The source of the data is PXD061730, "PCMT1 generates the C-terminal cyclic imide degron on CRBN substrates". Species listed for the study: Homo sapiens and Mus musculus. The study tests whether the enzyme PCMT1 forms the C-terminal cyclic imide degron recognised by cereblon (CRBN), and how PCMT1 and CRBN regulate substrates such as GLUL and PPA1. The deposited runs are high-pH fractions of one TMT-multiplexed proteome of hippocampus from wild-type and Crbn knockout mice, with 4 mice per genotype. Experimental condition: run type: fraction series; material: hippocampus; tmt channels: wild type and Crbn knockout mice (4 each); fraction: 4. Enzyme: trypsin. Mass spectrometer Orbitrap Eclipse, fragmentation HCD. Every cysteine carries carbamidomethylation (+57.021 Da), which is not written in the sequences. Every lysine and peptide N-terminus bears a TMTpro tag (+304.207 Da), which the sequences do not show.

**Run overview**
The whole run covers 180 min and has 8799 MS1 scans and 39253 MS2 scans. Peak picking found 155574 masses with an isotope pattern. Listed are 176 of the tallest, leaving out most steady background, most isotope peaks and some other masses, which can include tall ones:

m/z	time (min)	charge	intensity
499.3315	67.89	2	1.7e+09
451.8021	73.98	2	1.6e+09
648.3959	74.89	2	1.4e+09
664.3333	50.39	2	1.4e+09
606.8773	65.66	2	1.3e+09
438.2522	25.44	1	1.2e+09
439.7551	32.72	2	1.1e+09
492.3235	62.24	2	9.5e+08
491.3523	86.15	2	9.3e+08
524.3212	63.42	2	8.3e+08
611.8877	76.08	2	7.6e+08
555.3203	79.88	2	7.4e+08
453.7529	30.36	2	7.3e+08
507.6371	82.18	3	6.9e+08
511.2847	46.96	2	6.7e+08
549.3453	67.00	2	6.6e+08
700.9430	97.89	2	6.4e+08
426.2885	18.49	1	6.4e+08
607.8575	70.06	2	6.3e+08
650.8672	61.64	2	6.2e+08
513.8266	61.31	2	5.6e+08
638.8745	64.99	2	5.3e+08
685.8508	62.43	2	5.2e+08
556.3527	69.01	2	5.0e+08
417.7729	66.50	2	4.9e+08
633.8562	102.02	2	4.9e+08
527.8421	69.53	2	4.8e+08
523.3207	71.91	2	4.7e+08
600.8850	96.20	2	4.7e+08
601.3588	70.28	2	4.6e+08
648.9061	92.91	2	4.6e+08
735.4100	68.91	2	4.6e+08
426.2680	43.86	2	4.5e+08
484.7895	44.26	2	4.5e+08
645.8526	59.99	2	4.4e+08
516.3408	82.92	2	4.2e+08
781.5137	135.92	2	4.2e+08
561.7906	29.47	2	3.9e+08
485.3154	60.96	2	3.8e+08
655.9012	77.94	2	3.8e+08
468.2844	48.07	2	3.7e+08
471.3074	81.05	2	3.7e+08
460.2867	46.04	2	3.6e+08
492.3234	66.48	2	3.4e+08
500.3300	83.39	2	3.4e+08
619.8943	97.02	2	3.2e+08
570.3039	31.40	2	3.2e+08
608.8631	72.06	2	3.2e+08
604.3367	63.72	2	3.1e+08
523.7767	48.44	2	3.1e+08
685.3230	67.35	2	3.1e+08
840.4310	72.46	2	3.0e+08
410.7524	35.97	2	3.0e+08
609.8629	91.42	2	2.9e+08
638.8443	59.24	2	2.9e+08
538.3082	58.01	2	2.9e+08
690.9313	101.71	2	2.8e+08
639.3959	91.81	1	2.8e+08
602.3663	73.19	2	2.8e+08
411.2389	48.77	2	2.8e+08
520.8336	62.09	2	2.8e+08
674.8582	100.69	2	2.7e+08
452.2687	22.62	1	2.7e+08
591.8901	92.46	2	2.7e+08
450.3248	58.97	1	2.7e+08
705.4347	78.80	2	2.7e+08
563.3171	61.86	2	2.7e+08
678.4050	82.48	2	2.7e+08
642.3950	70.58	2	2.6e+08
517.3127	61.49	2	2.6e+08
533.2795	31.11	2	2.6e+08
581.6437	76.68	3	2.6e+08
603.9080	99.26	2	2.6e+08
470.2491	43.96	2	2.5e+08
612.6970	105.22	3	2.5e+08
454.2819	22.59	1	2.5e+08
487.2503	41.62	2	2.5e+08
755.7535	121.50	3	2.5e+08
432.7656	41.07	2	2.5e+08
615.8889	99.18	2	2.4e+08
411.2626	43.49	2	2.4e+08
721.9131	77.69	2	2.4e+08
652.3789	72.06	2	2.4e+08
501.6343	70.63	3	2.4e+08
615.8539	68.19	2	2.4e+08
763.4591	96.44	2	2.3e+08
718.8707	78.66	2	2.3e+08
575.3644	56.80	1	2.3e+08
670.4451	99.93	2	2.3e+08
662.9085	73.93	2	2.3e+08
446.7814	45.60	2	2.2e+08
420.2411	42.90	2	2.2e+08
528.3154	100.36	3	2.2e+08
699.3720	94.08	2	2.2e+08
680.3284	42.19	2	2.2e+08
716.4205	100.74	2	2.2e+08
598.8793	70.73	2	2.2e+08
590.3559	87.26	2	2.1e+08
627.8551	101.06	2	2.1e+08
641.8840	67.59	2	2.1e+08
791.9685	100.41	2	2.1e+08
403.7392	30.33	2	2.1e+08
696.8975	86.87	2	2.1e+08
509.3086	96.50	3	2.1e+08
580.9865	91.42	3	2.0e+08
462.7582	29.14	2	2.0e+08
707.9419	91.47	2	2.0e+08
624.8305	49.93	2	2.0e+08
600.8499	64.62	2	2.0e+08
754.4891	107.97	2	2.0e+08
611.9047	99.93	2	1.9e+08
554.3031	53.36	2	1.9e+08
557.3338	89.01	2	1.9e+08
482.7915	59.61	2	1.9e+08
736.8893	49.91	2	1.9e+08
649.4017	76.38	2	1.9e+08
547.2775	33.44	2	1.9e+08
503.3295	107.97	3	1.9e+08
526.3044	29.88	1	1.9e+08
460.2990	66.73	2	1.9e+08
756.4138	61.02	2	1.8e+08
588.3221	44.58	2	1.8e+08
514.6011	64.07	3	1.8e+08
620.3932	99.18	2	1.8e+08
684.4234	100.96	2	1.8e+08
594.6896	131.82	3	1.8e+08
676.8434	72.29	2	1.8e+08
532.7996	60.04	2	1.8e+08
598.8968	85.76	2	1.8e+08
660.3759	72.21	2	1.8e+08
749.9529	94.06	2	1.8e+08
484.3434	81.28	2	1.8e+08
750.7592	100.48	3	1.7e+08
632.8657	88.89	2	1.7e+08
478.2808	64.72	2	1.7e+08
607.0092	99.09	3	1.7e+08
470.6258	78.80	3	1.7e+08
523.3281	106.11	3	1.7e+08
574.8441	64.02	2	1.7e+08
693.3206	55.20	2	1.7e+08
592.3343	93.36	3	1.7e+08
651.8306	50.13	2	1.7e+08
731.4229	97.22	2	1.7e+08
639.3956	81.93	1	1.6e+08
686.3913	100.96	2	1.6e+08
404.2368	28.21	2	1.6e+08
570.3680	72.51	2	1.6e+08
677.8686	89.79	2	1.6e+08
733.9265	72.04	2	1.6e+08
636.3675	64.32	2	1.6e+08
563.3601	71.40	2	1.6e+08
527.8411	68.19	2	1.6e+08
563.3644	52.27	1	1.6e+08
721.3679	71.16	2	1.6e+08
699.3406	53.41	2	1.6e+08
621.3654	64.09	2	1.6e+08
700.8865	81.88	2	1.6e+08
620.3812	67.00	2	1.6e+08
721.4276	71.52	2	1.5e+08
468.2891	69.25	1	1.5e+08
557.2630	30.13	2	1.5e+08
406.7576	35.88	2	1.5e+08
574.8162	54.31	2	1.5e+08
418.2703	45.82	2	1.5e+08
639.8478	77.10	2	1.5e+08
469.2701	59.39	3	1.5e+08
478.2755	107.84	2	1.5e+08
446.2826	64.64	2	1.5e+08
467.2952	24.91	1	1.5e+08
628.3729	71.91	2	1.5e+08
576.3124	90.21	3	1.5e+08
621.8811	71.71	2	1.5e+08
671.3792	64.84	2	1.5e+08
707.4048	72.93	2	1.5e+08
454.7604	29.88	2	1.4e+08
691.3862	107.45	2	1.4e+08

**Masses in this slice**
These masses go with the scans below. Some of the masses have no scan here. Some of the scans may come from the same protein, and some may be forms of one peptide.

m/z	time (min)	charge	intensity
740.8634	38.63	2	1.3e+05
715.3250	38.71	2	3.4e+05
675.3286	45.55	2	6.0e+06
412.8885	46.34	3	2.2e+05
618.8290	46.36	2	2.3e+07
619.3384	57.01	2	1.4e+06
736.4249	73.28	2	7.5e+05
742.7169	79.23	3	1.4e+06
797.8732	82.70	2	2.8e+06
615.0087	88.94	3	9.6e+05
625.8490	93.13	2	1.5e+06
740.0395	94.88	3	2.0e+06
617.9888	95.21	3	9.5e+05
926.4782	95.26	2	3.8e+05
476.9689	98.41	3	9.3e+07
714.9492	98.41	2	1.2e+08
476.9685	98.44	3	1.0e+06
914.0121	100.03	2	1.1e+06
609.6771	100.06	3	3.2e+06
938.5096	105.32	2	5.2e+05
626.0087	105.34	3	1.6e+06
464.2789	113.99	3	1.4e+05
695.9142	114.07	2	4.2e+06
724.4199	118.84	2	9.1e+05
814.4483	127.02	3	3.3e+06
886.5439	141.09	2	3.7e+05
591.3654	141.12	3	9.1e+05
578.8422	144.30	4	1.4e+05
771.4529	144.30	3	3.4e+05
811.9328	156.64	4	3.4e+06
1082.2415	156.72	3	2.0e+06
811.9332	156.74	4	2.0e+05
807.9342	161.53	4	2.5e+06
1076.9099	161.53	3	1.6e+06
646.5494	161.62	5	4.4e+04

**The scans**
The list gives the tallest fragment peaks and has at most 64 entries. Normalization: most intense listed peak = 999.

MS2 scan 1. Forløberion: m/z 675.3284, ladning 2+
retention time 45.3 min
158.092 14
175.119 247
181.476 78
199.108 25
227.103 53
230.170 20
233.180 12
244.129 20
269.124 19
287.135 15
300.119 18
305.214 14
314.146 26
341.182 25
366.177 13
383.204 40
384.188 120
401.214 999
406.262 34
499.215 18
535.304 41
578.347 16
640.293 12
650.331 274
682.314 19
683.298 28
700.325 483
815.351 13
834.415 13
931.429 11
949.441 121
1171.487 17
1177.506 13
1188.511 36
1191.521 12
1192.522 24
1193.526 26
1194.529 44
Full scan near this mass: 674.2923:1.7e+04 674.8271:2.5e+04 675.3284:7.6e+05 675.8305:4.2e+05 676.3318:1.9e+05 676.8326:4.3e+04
Explained peaks: 158.092: y1-NH3+, 175.119: y1+, 199.108: int PE-CO, 227.103: int PE, 287.135: y2-NH3+, 300.119: int DPS, 305.214: intact tag, 383.204: y3-H2O+, 384.188: y3-NH3+, 401.214: y3+, 406.262: b1+, 499.215: y4-NH3+, 535.304: b2+, 650.331: b3+, 682.314: y6-H2O+, 683.298: y6-NH3+, 700.325: y6+, 815.351: y7+, 834.415: b5+, 931.429: b6-H2O+, 949.441: b6+
Assignment: TEDPSDPER (prob. 0.99)
From: Ryanodine receptor 2 (Ryr2, E9Q401)

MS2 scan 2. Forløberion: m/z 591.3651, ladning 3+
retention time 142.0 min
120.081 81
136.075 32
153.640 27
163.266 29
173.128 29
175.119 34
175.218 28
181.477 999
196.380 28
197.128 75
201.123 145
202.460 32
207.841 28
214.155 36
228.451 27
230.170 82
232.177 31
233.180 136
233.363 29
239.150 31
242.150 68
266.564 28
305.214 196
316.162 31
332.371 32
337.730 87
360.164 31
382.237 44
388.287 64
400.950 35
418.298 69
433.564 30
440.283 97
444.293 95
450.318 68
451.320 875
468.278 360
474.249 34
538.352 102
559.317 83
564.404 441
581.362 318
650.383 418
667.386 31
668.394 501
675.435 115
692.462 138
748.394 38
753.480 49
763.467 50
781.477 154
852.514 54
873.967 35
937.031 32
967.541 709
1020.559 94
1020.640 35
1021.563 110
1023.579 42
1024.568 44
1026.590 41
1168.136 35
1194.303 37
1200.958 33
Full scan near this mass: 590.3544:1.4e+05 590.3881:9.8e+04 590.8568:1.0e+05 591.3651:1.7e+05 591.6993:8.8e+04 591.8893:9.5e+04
Explained peaks: 136.075: imm(Y), 173.128: int IS-CO, 201.123: int IS, 214.155: int IQ-CO, 242.150: int IQ, 305.214: intact tag, 440.283: a1+, 451.320: y1+, 468.278: b1+, 564.404: y2+, 581.362: b2+, 650.383: b3-H2O+, 668.394: b3+, 675.435: y3-NH3+, 692.462: y3+, 753.480: a4+, 763.467: b4-H2O+, 781.477: b4+, 852.514: b5+, 967.541: b6+
Assignment: YISIADIQIK (prob. 0.99)
From: Striatin-interacting proteins 2 (Strip2, Q8C9H6)

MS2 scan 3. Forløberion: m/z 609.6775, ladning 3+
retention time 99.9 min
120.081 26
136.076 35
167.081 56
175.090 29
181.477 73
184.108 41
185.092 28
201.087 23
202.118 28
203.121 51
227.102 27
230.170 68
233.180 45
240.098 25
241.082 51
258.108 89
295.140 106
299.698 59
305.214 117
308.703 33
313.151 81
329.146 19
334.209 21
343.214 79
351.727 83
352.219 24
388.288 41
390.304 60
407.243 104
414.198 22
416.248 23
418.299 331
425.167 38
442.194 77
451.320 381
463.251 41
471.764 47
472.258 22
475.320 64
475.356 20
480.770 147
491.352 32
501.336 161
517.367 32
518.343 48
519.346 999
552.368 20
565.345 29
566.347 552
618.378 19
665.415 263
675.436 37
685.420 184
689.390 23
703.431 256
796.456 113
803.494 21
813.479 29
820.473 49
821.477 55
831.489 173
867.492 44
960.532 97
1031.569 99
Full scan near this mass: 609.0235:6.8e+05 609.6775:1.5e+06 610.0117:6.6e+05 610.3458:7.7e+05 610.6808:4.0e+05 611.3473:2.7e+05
Explained peaks: 167.081: int PS-H2O, 185.092: int PS, 201.087: int EA, 240.098: int QE-H2O, 258.108: int QE, 295.140: int PSQ-H2O, 305.214: intact tag, 313.151: int PSQ, 329.146: int QEA, 390.304: a1+, 414.198: int TPSQ, 418.299: b1+, 442.194: int PSQE, 451.320: y1+, 491.352: a2+, 501.336: b2-H2O+, 519.346: b2+, 566.347: y2+, 665.415: y3+, 675.436: a4+, 685.420: b4-H2O+, 703.431: b4+, 796.456: y4+, 803.494: a5+, 813.479: b5-H2O+, 831.489: b5+, 867.492: y5+, 960.532: b6+, 1031.569: b7+
Assignment: LTPSQEAMVDK (prob. 0.99)
From: Ryanodine receptor 2 (Ryr2, E9Q401)

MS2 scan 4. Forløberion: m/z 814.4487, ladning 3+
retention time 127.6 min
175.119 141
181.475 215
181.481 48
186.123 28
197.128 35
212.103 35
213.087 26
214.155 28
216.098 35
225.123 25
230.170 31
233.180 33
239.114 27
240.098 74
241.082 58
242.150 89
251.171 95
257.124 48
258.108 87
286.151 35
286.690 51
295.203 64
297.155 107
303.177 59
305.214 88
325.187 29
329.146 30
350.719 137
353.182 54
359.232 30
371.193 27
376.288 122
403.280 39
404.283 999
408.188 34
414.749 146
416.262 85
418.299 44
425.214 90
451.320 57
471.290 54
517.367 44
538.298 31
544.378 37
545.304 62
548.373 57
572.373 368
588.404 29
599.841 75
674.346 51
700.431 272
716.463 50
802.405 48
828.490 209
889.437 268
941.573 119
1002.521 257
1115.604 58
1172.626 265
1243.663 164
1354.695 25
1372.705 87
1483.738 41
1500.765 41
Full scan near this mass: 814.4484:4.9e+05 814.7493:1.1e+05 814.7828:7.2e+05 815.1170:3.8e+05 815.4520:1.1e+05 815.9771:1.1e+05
Explained peaks: 175.119: y1+, 214.155: int QL-CO, 216.098: int SQ, 240.098: int QE-H2O, 242.150: int QL, 257.124: int QQ, 258.108: int QE, 286.151: y2-NH3+, 297.155: int PAQ, 303.177: y2+, 305.214: intact tag, 329.146: int QEA, 353.182: int LQE-H2O, 371.193: int LQE, 376.288: a1+, 404.283: b1+, 416.262: y3+, 425.214: int PAQQ, 538.298: int PAQQL, 544.378: a3+, 545.304: y4+, 572.373: b3+, 674.346: y5+, 700.431: b4+, 802.405: y6+, 828.490: b5+, 889.437: y7+, 941.573: b6+, 1002.521: y8+, 1115.604: y9+, 1172.626: y10+, 1243.663: y11+, 1354.695: y12-H2O+, 1372.705: y12+, 1483.738: y13-NH3+, 1500.765: y13+
Assignment: VPAQQLQEAGILSQEELQR (prob. 0.99)
From: Plectin (Plec, Q9QXS1)

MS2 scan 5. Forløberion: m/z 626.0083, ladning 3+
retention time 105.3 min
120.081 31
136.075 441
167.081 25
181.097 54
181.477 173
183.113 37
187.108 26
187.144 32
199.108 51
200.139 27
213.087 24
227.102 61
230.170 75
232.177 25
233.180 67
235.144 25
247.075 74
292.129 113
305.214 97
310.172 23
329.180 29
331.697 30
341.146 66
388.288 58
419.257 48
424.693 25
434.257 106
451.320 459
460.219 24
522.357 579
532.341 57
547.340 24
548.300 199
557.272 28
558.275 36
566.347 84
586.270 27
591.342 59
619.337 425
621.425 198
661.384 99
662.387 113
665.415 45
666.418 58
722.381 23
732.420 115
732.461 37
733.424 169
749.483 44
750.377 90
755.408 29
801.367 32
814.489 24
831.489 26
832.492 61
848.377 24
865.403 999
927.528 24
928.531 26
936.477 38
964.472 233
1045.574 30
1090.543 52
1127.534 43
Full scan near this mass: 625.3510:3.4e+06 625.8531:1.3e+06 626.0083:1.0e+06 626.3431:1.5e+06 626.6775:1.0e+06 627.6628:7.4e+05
Explained peaks: 136.075: imm(Y), 247.075: int MD, 292.129: int YQ, 305.214: intact tag, 434.257: b1+, 451.320: y1+, 522.357: y2+, 548.300: b2+, 591.342: a3+, 619.337: b3+, 621.425: y3+, 722.381: a4+, 732.461: y4-NH3+, 749.483: y4+, 750.377: b4+, 848.377: b5-NH3+, 865.403: b5+, 936.477: a6+, 964.472: b6+, 1127.534: b7+
Assignment: ENAMDVYQVAK (prob. 0.99)
From: Receptor-type tyrosine-protein phosphatase zeta (Ptprz1, B9EKR1)

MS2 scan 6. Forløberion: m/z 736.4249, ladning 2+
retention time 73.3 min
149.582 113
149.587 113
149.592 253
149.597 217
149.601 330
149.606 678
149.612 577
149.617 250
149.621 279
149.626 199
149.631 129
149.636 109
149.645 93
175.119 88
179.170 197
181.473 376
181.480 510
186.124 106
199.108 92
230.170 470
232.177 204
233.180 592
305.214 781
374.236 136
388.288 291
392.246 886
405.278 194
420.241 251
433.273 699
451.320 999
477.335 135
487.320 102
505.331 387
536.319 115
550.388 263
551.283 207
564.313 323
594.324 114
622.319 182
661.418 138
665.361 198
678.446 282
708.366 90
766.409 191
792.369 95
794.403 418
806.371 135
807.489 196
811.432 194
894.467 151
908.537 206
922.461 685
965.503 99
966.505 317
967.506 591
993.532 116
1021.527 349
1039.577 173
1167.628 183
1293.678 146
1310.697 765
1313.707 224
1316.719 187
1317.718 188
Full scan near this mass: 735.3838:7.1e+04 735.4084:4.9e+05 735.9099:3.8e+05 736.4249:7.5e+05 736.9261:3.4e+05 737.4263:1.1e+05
Explained peaks: 305.214: intact tag, 405.278: a1+, 433.273: b1+, 451.320: y1+, 536.319: a2+, 550.388: y2+, 564.313: b2+, 661.418: y3-NH3+, 665.361: b3+, 678.446: y3+, 766.409: a4+, 794.403: b4+, 807.489: y4+, 894.467: a5+, 908.537: y5+, 922.461: b5+, 993.532: a6+, 1021.527: b6+, 1039.577: y6+
Assignment: QMTEQVK (prob. 0.99)
From: Nuclear pore complex protein Nup85 (Nup85, Q8R480)

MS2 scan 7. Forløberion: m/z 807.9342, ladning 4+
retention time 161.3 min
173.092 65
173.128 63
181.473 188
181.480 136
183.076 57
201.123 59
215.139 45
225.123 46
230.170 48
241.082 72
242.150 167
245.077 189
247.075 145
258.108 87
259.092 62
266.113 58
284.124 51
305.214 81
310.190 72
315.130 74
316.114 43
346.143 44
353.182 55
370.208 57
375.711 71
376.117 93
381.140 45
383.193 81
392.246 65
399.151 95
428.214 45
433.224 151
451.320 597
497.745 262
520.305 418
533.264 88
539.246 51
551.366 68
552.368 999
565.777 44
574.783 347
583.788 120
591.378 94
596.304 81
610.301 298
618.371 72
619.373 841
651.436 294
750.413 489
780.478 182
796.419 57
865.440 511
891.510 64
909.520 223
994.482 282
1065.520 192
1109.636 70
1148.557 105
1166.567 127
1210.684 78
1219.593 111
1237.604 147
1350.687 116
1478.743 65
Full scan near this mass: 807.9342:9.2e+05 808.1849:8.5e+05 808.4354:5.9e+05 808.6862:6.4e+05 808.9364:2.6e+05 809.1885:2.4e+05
Explained peaks: 173.092: int AT, 173.128: int SI-CO, 201.123: int SI, 215.139: int LT, 241.082: int EE-H2O, 242.150: int LQ, 245.077: int DE, 247.075: int MD, 258.108: int QE, 259.092: int EE, 305.214: intact tag, 315.130: int QEG, 316.114: int DEA, 346.143: int VMD, 370.208: int QLQ, 376.117: int MDE, 392.246: b1+, 428.214: int LQEG, 451.320: y1+, 520.305: b2+, 552.368: y2+, 591.378: a3+, 619.373: b3+, 651.436: y3+, 750.413: b4+, 780.478: y4+, 865.440: b5+, 891.510: y5-H2O+, 909.520: y5+, 994.482: b6+, 1065.520: b7+, 1109.636: y7+, 1148.557: b8-H2O+, 1166.567: b8+, 1210.684: y8+, 1219.593: b9-H2O+, 1237.604: b9+, 1350.687: b10+, 1478.743: b11+
Assignment: SQVMDEATALQLQEGLTSIEEVTK (prob. 0.99)
From: Plectin (Plec, Q9QXS1)

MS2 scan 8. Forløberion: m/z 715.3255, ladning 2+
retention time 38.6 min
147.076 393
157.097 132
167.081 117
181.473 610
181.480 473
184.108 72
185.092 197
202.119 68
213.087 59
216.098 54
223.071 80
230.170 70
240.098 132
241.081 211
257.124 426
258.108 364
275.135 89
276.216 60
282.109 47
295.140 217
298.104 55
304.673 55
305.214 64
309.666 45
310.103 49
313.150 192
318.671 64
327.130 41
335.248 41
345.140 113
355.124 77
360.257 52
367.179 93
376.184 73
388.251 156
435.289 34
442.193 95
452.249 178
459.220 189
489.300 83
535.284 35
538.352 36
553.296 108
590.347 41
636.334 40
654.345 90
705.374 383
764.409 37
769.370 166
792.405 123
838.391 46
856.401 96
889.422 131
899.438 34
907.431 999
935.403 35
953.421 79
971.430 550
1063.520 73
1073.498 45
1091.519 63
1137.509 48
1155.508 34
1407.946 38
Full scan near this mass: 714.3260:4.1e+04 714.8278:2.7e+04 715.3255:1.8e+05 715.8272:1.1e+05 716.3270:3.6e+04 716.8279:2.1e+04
Explained peaks: 147.076: y1+, 257.124: y2-H2O+, 258.108: y2-NH3+, 275.135: y2+, 295.140: int PSQ-H2O, 305.214: intact tag, 313.150: int PSQ, 345.140: y3-NH3+, 442.193: y4-NH3+, 452.249: b1+, 459.220: y4+, 489.300: b2-CH4SO+, 535.284: b2-H2O+, 553.296: b2+, 590.347: b3-CH4SO+, 636.334: b3-H2O+, 654.345: b3+, 705.374: b4-CH4SO+, 769.370: b4+, 792.405: b5-CH4SO+, 838.391: b5-H2O+, 856.401: b5+, 907.431: b6-CH4SO+, 953.421: b6-H2O+, 971.430: b6+, 1091.519: b8-CH4SO+, 1137.509: b8-H2O+, 1155.508: b8+
Assignment: M[Oxidation]TTDSDPSQQ (prob. 0.99)
From: Intersectin-2 (Itsn2, Q9Z0R6)

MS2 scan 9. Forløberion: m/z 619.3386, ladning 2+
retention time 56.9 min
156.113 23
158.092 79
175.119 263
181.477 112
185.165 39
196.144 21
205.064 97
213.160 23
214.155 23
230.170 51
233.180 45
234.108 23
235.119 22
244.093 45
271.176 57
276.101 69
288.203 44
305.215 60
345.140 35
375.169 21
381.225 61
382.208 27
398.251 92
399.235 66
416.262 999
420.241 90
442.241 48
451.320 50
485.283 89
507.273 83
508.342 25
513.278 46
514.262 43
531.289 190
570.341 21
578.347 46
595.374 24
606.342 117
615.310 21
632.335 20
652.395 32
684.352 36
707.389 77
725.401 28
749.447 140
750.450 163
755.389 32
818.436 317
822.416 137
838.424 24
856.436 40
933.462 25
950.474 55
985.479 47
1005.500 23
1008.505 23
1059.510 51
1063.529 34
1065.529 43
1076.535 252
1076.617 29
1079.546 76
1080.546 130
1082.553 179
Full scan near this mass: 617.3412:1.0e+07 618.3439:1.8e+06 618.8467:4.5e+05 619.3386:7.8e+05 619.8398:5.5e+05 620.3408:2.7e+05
Explained peaks: 158.092: y1-NH3+, 175.119: y1+, 244.093: int N[Deamidated]Q, 271.176: y2-NH3+, 288.203: y2+, 305.215: intact tag, 345.140: int TN[Deamidated]Q, 398.251: y3-H2O+, 399.235: y3-NH3+, 416.262: y3+, 420.241: b1+, 507.273: b2+, 513.278: y4-H2O+, 514.262: y4-NH3+, 531.289: y4+, 578.347: a3+, 606.342: b3+, 615.310: y5-NH3+, 632.335: y5+, 707.389: b4+, 818.436: y7+, 822.416: b5+, 950.474: b6+
Assignment: DSVTN[Deamidated]QIR (prob. 0.99)
From: Receptor-type tyrosine-protein phosphatase zeta (Ptprz1, B9EKR1)

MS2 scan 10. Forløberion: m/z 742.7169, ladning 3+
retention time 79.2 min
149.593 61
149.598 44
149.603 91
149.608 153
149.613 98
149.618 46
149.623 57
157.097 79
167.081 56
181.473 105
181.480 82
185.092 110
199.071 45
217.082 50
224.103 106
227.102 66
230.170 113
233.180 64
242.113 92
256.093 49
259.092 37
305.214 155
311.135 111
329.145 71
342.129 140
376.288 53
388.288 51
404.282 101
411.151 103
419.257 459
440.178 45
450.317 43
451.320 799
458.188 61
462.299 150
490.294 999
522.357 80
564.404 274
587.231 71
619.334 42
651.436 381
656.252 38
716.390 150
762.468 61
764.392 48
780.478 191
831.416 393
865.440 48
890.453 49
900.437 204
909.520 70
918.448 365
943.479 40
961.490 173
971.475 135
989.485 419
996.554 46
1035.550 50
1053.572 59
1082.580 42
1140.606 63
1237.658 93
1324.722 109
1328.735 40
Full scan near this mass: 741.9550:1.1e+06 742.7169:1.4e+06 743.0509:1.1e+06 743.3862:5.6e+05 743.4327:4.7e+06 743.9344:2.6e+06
Explained peaks: 157.097: int PS-CO, 167.081: int PS-H2O, 185.092: int PS, 199.071: int SE-H2O, 217.082: int SE, 224.103: int PSG-H2O, 227.102: int PE, 242.113: int PSG, 259.092: int EE, 305.214: intact tag, 329.145: int PSGS, 342.129: int PED, 419.257: b1+, 451.320: y1+, 458.188: int PSGSE, 462.299: a2+, 490.294: b2+, 564.404: y2+, 587.231: int PSGSEE, 619.334: y9++, 651.436: y3+, 716.390: b4+, 762.468: y4-H2O+, 780.478: y4+, 831.416: b5+, 890.453: a6+, 900.437: b6-H2O+, 909.520: y5+, 918.448: b6+, 961.490: a7+, 971.475: b7-H2O+, 989.485: b7+, 996.554: y6+, 1053.572: y7+, 1140.606: y8+, 1237.658: y9+
Assignment: NAPEDSAPSGSEESLK (prob. 0.99)
From: Receptor-type tyrosine-protein phosphatase zeta (Ptprz1, B9EKR1)

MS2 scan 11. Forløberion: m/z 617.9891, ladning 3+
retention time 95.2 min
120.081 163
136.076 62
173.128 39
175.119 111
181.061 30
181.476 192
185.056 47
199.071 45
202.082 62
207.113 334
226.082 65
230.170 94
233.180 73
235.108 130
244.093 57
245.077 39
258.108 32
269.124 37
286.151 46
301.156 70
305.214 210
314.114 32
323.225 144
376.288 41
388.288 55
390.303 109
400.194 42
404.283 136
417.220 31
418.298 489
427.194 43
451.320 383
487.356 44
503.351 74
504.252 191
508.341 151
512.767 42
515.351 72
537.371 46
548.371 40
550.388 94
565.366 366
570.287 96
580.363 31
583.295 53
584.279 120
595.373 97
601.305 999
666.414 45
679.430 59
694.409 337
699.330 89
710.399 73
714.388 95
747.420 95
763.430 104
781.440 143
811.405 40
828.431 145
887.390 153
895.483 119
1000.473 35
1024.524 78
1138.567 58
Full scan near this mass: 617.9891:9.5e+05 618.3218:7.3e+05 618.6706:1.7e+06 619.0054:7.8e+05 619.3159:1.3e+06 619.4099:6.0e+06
Explained peaks: 120.081: imm(F), 175.119: y1+, 202.082: int SN, 226.082: int NE-H2O, 244.093: int NE, 286.151: y2-NH3+, 301.156: y5++, 305.214: intact tag, 390.303: a1+, 400.194: y3-NH3+, 417.220: y3+, 418.298: b1+, 427.194: int PSNQ, 504.252: y4+, 537.371: a2+, 565.366: b2+, 583.295: y5-H2O+, 584.279: y5-NH3+, 601.305: y5+, 666.414: a3+, 694.409: b3+, 714.388: y6+, 763.430: b4-H2O+, 781.440: b4+, 811.405: y7-NH3+, 828.431: y7+, 895.483: b5+, 1024.524: b6+, 1138.567: b7+
Assignment: LFESNENLPSNQR (prob. 0.99)
From: NEDD4-binding protein 1 (N4bp1, Q6A037)

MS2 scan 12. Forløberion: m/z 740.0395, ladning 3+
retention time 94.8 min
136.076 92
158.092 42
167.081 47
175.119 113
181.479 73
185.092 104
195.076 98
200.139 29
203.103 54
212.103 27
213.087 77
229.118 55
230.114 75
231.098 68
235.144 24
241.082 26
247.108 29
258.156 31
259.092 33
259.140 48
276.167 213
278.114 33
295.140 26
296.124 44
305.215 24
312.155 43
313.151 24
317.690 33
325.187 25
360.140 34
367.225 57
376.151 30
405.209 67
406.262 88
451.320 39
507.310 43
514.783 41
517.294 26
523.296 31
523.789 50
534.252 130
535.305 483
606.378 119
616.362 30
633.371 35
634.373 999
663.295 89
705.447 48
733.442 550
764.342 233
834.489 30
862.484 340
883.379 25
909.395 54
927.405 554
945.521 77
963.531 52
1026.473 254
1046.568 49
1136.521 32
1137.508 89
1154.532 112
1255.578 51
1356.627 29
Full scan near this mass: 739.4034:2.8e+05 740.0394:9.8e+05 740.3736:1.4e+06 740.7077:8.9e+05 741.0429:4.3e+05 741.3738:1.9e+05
Explained peaks: 136.076: imm(Y), 158.092: y1-NH3+, 175.119: y1+, 185.092: int TT-H2O, 203.103: int TT, 212.103: int TQ-H2O, 213.087: int ET-H2O, 229.118: int EV, 230.114: int TQ, 231.098: int ET, 241.082: int EE-H2O, 258.156: y2-H2O+, 259.092: int EE, 259.140: y2-NH3+, 276.167: y2+, 305.215: intact tag, 360.140: int TEE, 405.209: y3+, 406.262: b1+, 507.310: a2+, 517.294: b2-H2O+, 534.252: y4+, 535.305: b2+, 606.378: a3+, 616.362: b3-H2O+, 634.373: b3+, 663.295: y5+, 705.447: a4+, 733.442: b4+, 764.342: y6+, 834.489: a5+, 862.484: b5+, 909.395: y7-H2O+, 927.405: y7+, 945.521: b6-H2O+, 963.531: b6+, 1026.473: y8+, 1046.568: b7-H2O+, 1136.521: y9-H2O+, 1137.508: y9-NH3+, 1154.532: y9+, 1255.578: y10+, 1356.627: y11+
Assignment: TEVVETTQVYTEEETR (prob. 0.99)
From: Plectin (Plec, Q9QXS1)

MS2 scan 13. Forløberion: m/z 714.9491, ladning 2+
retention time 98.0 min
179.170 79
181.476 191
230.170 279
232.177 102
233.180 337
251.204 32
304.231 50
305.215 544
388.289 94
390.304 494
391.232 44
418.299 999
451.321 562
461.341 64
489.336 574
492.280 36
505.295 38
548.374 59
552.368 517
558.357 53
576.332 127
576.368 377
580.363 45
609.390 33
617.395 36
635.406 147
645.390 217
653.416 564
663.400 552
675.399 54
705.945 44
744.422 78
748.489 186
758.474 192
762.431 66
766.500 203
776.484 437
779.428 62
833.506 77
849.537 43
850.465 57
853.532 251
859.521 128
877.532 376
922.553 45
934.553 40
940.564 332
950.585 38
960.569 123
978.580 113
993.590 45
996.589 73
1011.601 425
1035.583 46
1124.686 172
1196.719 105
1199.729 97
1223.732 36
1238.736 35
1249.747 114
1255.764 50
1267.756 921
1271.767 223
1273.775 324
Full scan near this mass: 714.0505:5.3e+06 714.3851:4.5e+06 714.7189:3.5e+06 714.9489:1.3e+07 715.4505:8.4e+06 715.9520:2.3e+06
Explained peaks: 305.215: intact tag, 390.304: a1+, 418.299: b1+, 451.321: y1+, 461.341: a2+, 489.336: b2+, 548.374: a3+, 552.368: y2+, 558.357: b3-H2O+, 576.368: b3+, 635.406: y3-H2O+, 645.390: b4-H2O+, 653.416: y3+, 663.400: b4+, 705.945: parent-H2O++, 748.489: y4-H2O+, 758.474: b5-H2O+, 766.500: y4+, 776.484: b5+, 849.537: a6+, 853.532: y5+, 859.521: b6-H2O+, 877.532: b6+, 922.553: y6-H2O+, 940.564: y6+, 950.585: a7+, 960.569: b7-H2O+, 978.580: b7+, 993.590: y7-H2O+, 1011.601: y7+
Assignment: LASSLTTK (prob. 0.99)
From: Cytochrome b-c1 complex subunit 2, mitochondrial (Uqcrc2, Q9DB77)

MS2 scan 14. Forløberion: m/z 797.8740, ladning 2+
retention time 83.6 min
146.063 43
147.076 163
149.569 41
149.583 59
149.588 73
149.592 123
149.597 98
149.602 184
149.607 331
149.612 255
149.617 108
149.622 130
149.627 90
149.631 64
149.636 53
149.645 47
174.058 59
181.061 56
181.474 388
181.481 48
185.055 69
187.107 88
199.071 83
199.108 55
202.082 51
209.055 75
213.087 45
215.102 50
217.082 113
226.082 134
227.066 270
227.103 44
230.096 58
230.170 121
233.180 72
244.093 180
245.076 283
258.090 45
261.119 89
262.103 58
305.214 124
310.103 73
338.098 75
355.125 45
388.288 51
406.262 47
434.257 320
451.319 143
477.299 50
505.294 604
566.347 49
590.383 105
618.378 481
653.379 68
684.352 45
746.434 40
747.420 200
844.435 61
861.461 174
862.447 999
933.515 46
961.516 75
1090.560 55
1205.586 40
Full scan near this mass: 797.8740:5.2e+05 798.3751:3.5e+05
Explained peaks: 147.076: y1+, 187.107: int DV-CO, 215.102: int DV, 217.082: int Q[Deamidated]D-CO, 244.093: y2-NH3+, 245.076: int Q[Deamidated]D, 261.119: y2+, 305.214: intact tag, 406.262: a1+, 434.257: b1+, 477.299: a2+, 505.294: b2+, 590.383: a3+, 618.378: b3+, 747.420: b4+, 844.435: b5-H2O+, 862.447: b5+, 933.515: a6+, 961.516: b6+, 1090.560: b7+, 1205.586: b8+
Assignment: EALQ[Deamidated]DVEDENQ (prob. 0.98)
From: 14-3-3 protein epsilon (Ywhae, P62259)

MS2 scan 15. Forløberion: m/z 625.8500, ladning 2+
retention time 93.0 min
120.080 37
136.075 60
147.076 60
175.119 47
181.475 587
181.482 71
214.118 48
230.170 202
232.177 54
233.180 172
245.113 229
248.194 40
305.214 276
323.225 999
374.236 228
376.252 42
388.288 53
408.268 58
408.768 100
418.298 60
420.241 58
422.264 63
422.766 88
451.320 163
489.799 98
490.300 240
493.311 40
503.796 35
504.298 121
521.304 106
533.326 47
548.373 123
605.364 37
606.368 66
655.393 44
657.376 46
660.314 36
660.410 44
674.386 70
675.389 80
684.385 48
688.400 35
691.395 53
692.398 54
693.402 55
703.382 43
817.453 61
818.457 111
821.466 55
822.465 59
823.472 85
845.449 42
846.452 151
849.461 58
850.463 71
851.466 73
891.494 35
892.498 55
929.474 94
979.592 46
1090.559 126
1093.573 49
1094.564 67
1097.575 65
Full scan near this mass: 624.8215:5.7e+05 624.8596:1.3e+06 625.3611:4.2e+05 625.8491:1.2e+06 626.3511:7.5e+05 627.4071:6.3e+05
Explained peaks: none
Assignment: no reliable match

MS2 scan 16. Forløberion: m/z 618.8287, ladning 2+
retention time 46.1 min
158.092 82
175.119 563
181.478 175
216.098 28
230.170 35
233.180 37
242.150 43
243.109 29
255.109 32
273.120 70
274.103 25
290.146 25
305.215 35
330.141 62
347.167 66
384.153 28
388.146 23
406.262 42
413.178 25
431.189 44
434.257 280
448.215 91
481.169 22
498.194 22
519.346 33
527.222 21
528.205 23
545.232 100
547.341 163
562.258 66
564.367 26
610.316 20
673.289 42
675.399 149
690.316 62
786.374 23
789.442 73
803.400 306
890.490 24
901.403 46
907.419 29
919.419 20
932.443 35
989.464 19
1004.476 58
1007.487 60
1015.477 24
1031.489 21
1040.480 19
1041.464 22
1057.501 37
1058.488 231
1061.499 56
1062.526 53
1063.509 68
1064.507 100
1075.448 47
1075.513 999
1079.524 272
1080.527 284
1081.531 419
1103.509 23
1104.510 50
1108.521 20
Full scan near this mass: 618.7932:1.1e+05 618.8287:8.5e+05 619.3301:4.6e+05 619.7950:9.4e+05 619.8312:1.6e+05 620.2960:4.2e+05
Explained peaks: 158.092: y1-NH3+, 175.119: y1+, 216.098: y4-NH3++, 242.150: int IQ, 243.109: int QN, 273.120: y2-NH3+, 274.103: int TGD, 290.146: y2+, 305.215: intact tag, 330.141: y3-NH3+, 347.167: y3+, 388.146: int NTGD, 406.262: a1+, 431.189: y4-NH3+, 434.257: b1+, 448.215: y4+, 519.346: a2+, 545.232: y5-NH3+, 547.341: b2+, 562.258: y5+, 610.316: parent-NH3++, 673.289: y6-NH3+, 675.399: b3+, 690.316: y6+, 786.374: y7-NH3+, 789.442: b4+, 803.400: y7+, 890.490: b5+
Assignment: EIQNTGDR (prob. 0.99)
From: Plectin (Plec, Q9QXS1)

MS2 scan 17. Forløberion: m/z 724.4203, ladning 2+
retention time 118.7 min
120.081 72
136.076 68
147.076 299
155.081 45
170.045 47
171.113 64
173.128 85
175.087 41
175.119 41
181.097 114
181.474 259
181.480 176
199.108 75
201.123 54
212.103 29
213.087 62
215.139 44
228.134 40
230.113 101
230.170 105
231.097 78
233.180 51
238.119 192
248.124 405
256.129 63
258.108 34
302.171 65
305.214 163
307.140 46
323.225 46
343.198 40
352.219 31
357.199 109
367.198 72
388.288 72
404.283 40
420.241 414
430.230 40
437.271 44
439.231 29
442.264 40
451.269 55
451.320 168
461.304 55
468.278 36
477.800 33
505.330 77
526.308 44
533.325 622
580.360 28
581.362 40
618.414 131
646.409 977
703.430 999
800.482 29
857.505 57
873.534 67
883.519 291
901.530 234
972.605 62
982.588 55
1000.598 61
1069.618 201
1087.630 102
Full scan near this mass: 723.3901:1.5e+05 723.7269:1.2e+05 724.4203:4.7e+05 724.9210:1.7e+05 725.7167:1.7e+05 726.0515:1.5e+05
Explained peaks: 147.076: y1+, 155.081: int GP, 171.113: int LG, 173.128: int TV-CO, 181.097: int PT-H2O, 199.108: int PT, 201.123: int TV, 215.139: int LT, 230.113: y2-H2O+, 231.097: y2-NH3+, 238.119: int GPT-H2O, 248.124: y2+, 256.129: int GPT, 302.171: int SLT, 305.214: intact tag, 343.198: y3-H2O+, 420.241: b1+, 430.230: y4-H2O+, 505.330: a2+, 533.325: b2+, 618.414: a3+, 646.409: b3+, 703.430: b4+, 800.482: b5+, 873.534: a6+, 883.519: b6-H2O+, 901.530: b6+, 972.605: a7+, 982.588: b7-H2O+, 1000.598: b7+, 1069.618: b8-H2O+, 1087.630: b8+
Assignment: DLLGPTVSLTQ (prob. 0.99)
From: Ryanodine receptor 2 (Ryr2, E9Q401)

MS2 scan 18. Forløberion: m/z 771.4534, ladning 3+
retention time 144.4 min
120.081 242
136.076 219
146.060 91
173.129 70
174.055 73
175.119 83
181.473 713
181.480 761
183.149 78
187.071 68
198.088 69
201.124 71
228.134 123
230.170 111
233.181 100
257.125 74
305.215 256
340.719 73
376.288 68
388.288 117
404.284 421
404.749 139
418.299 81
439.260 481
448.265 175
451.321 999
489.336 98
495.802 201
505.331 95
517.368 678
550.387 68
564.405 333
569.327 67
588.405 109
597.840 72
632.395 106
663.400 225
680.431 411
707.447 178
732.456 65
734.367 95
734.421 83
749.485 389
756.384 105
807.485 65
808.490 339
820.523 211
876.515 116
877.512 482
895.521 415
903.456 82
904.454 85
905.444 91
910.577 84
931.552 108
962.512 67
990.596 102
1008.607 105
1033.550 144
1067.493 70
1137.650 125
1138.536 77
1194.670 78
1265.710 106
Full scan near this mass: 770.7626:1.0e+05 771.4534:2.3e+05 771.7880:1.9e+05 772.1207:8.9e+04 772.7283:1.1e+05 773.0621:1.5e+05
Explained peaks: 136.076: imm(Y), 173.129: int SL-CO, 187.071: int EG, 201.124: int SL, 228.134: int VQ, 257.125: int QAG, 305.215: intact tag, 376.288: a1+, 404.284: b1+, 451.321: y1+, 517.368: b2+, 564.405: y2+, 680.431: b3+, 732.456: y4-NH3+, 749.485: y4+, 808.490: b4+, 820.523: y5+, 877.512: b5-H2O+, 895.521: b5+, 931.552: y6-NH3+, 990.596: b6-H2O+, 1008.607: b6+, 1137.650: b7+, 1194.670: b8+, 1265.710: b9+
Assignment: VIYQSLEGAVQAGQLK (prob. 0.99)
From: Plectin (Plec, Q9QXS1)

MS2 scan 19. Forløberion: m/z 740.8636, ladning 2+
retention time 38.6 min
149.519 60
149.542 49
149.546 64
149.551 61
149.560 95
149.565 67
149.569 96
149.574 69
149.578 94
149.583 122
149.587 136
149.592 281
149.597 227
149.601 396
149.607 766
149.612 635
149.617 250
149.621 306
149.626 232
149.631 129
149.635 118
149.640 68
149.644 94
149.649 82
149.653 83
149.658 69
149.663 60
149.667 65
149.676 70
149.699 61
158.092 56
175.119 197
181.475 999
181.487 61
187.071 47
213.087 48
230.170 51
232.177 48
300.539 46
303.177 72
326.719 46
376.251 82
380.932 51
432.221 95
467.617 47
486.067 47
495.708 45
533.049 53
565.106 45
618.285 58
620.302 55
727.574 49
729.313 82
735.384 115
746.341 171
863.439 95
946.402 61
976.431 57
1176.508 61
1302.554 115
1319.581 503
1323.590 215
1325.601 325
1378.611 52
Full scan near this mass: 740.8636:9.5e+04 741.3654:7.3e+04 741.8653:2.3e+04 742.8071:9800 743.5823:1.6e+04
Explained peaks: 158.092: y1-NH3+, 175.119: y1+, 303.177: y2+, 376.251: b1+, 432.221: y3+, 618.285: y5+, 729.313: y6-NH3+, 735.384: b4+, 746.341: y6+, 863.439: b5+, 976.431: y8+
Assignment: AETEQGEQ[Deamidated]QR (prob. 0.80); AETEQGEQQ[Deamidated]R (prob. 0.05)
The fragments leave the site open.
From: Plectin (Plec, Q9QXS1)

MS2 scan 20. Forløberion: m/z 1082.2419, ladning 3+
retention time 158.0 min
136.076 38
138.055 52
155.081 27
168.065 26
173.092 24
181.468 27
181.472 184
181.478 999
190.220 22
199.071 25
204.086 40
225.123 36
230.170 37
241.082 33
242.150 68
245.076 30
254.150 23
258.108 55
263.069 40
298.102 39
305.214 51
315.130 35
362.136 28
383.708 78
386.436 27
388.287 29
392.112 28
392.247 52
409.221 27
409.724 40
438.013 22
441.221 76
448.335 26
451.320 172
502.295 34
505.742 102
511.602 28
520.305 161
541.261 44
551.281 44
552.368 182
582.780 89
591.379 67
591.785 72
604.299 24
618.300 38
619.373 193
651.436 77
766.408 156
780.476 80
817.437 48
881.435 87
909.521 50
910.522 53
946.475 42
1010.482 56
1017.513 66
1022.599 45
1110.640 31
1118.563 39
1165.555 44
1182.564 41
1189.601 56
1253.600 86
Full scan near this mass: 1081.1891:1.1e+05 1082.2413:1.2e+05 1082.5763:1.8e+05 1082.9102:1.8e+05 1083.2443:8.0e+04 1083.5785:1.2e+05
Compared with scan 7, this peptide measures about 16.00 Da heavier. Recurring here: that scan's b1+, b2+, b3+, y1+, y2+, y3+, y4+ and y5+. Shifted by that mass: that scan's b4+ to 766.408, b5+ to 881.435, b6+ to 1010.482, b8+ to 1182.564, b9+ to 1253.600.
Explained peaks: 305.214: intact tag, 315.130: int QEG, 362.136: int VM[Oxidation]D, 392.112: int M[Oxidation]DE, 392.247: b1+, 451.320: y1+, 502.295: b2-H2O+, 520.305: b2+, 552.368: y2+, 591.379: a3+, 619.373: b3+, 651.436: y3+, 766.408: b4+, 780.476: y4+, 817.437: b5-CH4SO+, 881.435: b5+, 909.521: y5+, 910.522: y5+ isotope, 946.475: b6-CH4SO+, 1010.482: b6+, 1017.513: b7-CH4SO+, 1022.599: y6+, 1118.563: b8-CH4SO+, 1182.564: b8+, 1189.601: b9-CH4SO+, 1253.600: b9+
Assignment: SQVM[Oxidation]DEATALQLQEGLTSIEEVTK (prob. 0.99)
From: Plectin (Plec, Q9QXS1)

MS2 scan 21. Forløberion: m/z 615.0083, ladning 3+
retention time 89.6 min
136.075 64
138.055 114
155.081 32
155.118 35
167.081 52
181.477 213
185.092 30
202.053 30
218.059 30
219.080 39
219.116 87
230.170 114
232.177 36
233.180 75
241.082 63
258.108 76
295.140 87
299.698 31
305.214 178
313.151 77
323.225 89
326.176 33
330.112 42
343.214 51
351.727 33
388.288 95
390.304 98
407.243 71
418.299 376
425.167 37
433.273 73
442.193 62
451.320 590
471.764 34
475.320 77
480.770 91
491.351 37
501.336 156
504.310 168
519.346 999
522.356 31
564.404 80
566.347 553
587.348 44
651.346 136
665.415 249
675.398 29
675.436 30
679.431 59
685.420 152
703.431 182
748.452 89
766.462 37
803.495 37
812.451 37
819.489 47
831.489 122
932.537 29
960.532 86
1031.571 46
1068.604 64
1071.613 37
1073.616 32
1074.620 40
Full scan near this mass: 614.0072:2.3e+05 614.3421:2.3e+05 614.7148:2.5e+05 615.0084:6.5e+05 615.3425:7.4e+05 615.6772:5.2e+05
Against scan 3, this peptide measures about 15.99 Da heavier. Shared peaks include that scan's b2+, b4+, b5+, b6+, b7+, y1+, y2+ and y3+. Moved by the same mass: scan 3's y4+ to 812.451.
Explained peaks: 167.081: int PS-H2O, 185.092: int PS, 219.080: int AM[Oxidation], 258.108: int QE, 295.140: int PSQ-H2O, 305.214: intact tag, 313.151: int PSQ, 390.304: a1+, 418.299: b1+, 442.193: int PSQE, 451.320: y1+, 491.351: a2+, 501.336: b2-H2O+, 519.346: b2+, 566.347: y2+, 665.415: y3+, 675.436: a4+, 685.420: b4-H2O+, 703.431: b4+, 748.452: y4-CH4SO+, 803.495: a5+, 812.451: y4+, 819.489: y5-CH4SO+, 831.489: b5+, 932.537: a6+, 960.532: b6+, 1031.571: b7+
Assignment: LTPSQEAM[Oxidation]VDK (prob. 0.99)
From: Ryanodine receptor 2 (Ryr2, E9Q401)

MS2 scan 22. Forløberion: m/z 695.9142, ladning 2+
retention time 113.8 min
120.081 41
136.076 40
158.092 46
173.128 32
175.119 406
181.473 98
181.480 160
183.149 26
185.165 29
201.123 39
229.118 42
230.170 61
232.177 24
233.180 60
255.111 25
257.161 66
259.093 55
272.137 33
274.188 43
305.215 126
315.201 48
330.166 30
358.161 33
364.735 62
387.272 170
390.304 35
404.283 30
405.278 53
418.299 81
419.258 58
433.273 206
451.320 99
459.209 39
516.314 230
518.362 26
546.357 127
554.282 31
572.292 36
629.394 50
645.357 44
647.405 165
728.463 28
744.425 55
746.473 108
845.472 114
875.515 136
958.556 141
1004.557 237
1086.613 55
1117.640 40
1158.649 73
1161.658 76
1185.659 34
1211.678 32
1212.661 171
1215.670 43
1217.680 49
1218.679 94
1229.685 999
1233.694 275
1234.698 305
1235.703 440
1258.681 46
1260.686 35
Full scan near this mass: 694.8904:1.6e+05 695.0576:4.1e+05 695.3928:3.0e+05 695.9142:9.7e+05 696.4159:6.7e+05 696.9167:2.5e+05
Explained peaks: 158.092: y1-NH3+, 175.119: y1+, 257.161: y2-NH3+, 274.188: y2+, 305.215: intact tag, 330.166: int TVE, 358.161: int VEE, 387.272: y3+, 405.278: a1+, 433.273: b1+, 459.209: int TVEE, 516.314: y4+, 518.362: a2+, 546.357: b2+, 629.394: b3-H2O+, 645.357: y5+, 647.405: b3+, 728.463: b4-H2O+, 744.425: y6+, 746.473: b4+, 845.472: y7+, 875.515: b5+, 958.556: y8+, 1004.557: b6+, 1117.640: b7+
Assignment: QITVEELVR (prob. 0.99)
From: Plectin (Plec, Q9QXS1)

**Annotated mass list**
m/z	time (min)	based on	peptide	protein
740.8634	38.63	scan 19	AETEQGEQ[Deamidated]QR (site uncertain)	Plec
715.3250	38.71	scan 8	M[Oxidation]TTDSDPSQQ	Itsn2
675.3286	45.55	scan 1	TEDPSDPER	Ryr2
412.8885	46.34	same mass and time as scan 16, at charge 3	EIQNTGDR	Plec
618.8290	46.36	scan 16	EIQNTGDR	Plec
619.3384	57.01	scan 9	DSVTN[Deamidated]QIR	Ptprz1
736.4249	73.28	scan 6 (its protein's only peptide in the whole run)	QMTEQVK	Nup85 (rests on one peptide)
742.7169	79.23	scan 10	NAPEDSAPSGSEESLK	Ptprz1
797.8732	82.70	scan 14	EALQ[Deamidated]DVEDENQ	Ywhae
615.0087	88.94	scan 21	LTPSQEAM[Oxidation]VDK	Ryr2
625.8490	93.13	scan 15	unknown	-
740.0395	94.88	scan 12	TEVVETTQVYTEEETR	Plec
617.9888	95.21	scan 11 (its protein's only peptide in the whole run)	LFESNENLPSNQR	N4bp1 (rests on one peptide)
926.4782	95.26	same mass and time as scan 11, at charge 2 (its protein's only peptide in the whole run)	LFESNENLPSNQR	N4bp1 (rests on one peptide)
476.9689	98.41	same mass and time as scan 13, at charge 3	LASSLTTK	Uqcrc2
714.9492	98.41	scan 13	LASSLTTK	Uqcrc2
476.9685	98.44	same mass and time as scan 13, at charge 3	LASSLTTK	Uqcrc2
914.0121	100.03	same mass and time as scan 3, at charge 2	LTPSQEAMVDK	Ryr2
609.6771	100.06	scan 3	LTPSQEAMVDK	Ryr2
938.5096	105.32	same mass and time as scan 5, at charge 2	ENAMDVYQVAK	Ptprz1
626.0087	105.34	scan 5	ENAMDVYQVAK	Ptprz1
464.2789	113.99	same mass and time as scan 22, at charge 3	QITVEELVR	Plec
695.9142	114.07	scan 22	QITVEELVR	Plec
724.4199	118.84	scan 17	DLLGPTVSLTQ	Ryr2
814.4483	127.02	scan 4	VPAQQLQEAGILSQEELQR	Plec
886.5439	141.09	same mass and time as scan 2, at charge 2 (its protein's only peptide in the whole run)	YISIADIQIK	Strip2 (rests on one peptide)
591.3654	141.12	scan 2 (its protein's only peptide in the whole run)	YISIADIQIK	Strip2 (rests on one peptide)
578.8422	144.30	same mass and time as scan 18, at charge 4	VIYQSLEGAVQAGQLK	Plec
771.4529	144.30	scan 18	VIYQSLEGAVQAGQLK	Plec
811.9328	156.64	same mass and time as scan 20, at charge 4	SQVM[Oxidation]DEATALQLQEGLTSIEEVTK	Plec
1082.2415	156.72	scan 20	SQVM[Oxidation]DEATALQLQEGLTSIEEVTK	Plec
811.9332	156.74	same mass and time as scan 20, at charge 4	SQVM[Oxidation]DEATALQLQEGLTSIEEVTK	Plec
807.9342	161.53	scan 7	SQVMDEATALQLQEGLTSIEEVTK	Plec
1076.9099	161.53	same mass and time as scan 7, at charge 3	SQVMDEATALQLQEGLTSIEEVTK	Plec
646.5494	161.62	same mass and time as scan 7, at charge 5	SQVMDEATALQLQEGLTSIEEVTK	Plec

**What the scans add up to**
- Scans 1, 3, 17 and 21: 3 peptides of Ryanodine receptor 2 (Ryr2, E9Q401). These scans cover residues 849-859, 988-998 and 3537-3545 of its 4966 residues.
- Scans 4, 7, 12, 16, 18, 19, 20 and 22: 7 peptides of Plectin (Plec, Q9QXS1). These scans cover residues 489-504, 819-826, 1865-1874, 2797-2815, 3693-3708 and 4035-4067 of its 4691 residues.
- Scans 5, 9 and 10: 3 peptides of Receptor-type tyrosine-protein phosphatase zeta (Ptprz1, B9EKR1). These scans cover residues 448-455, 637-652 and 2243-2253 of its 2312 residues.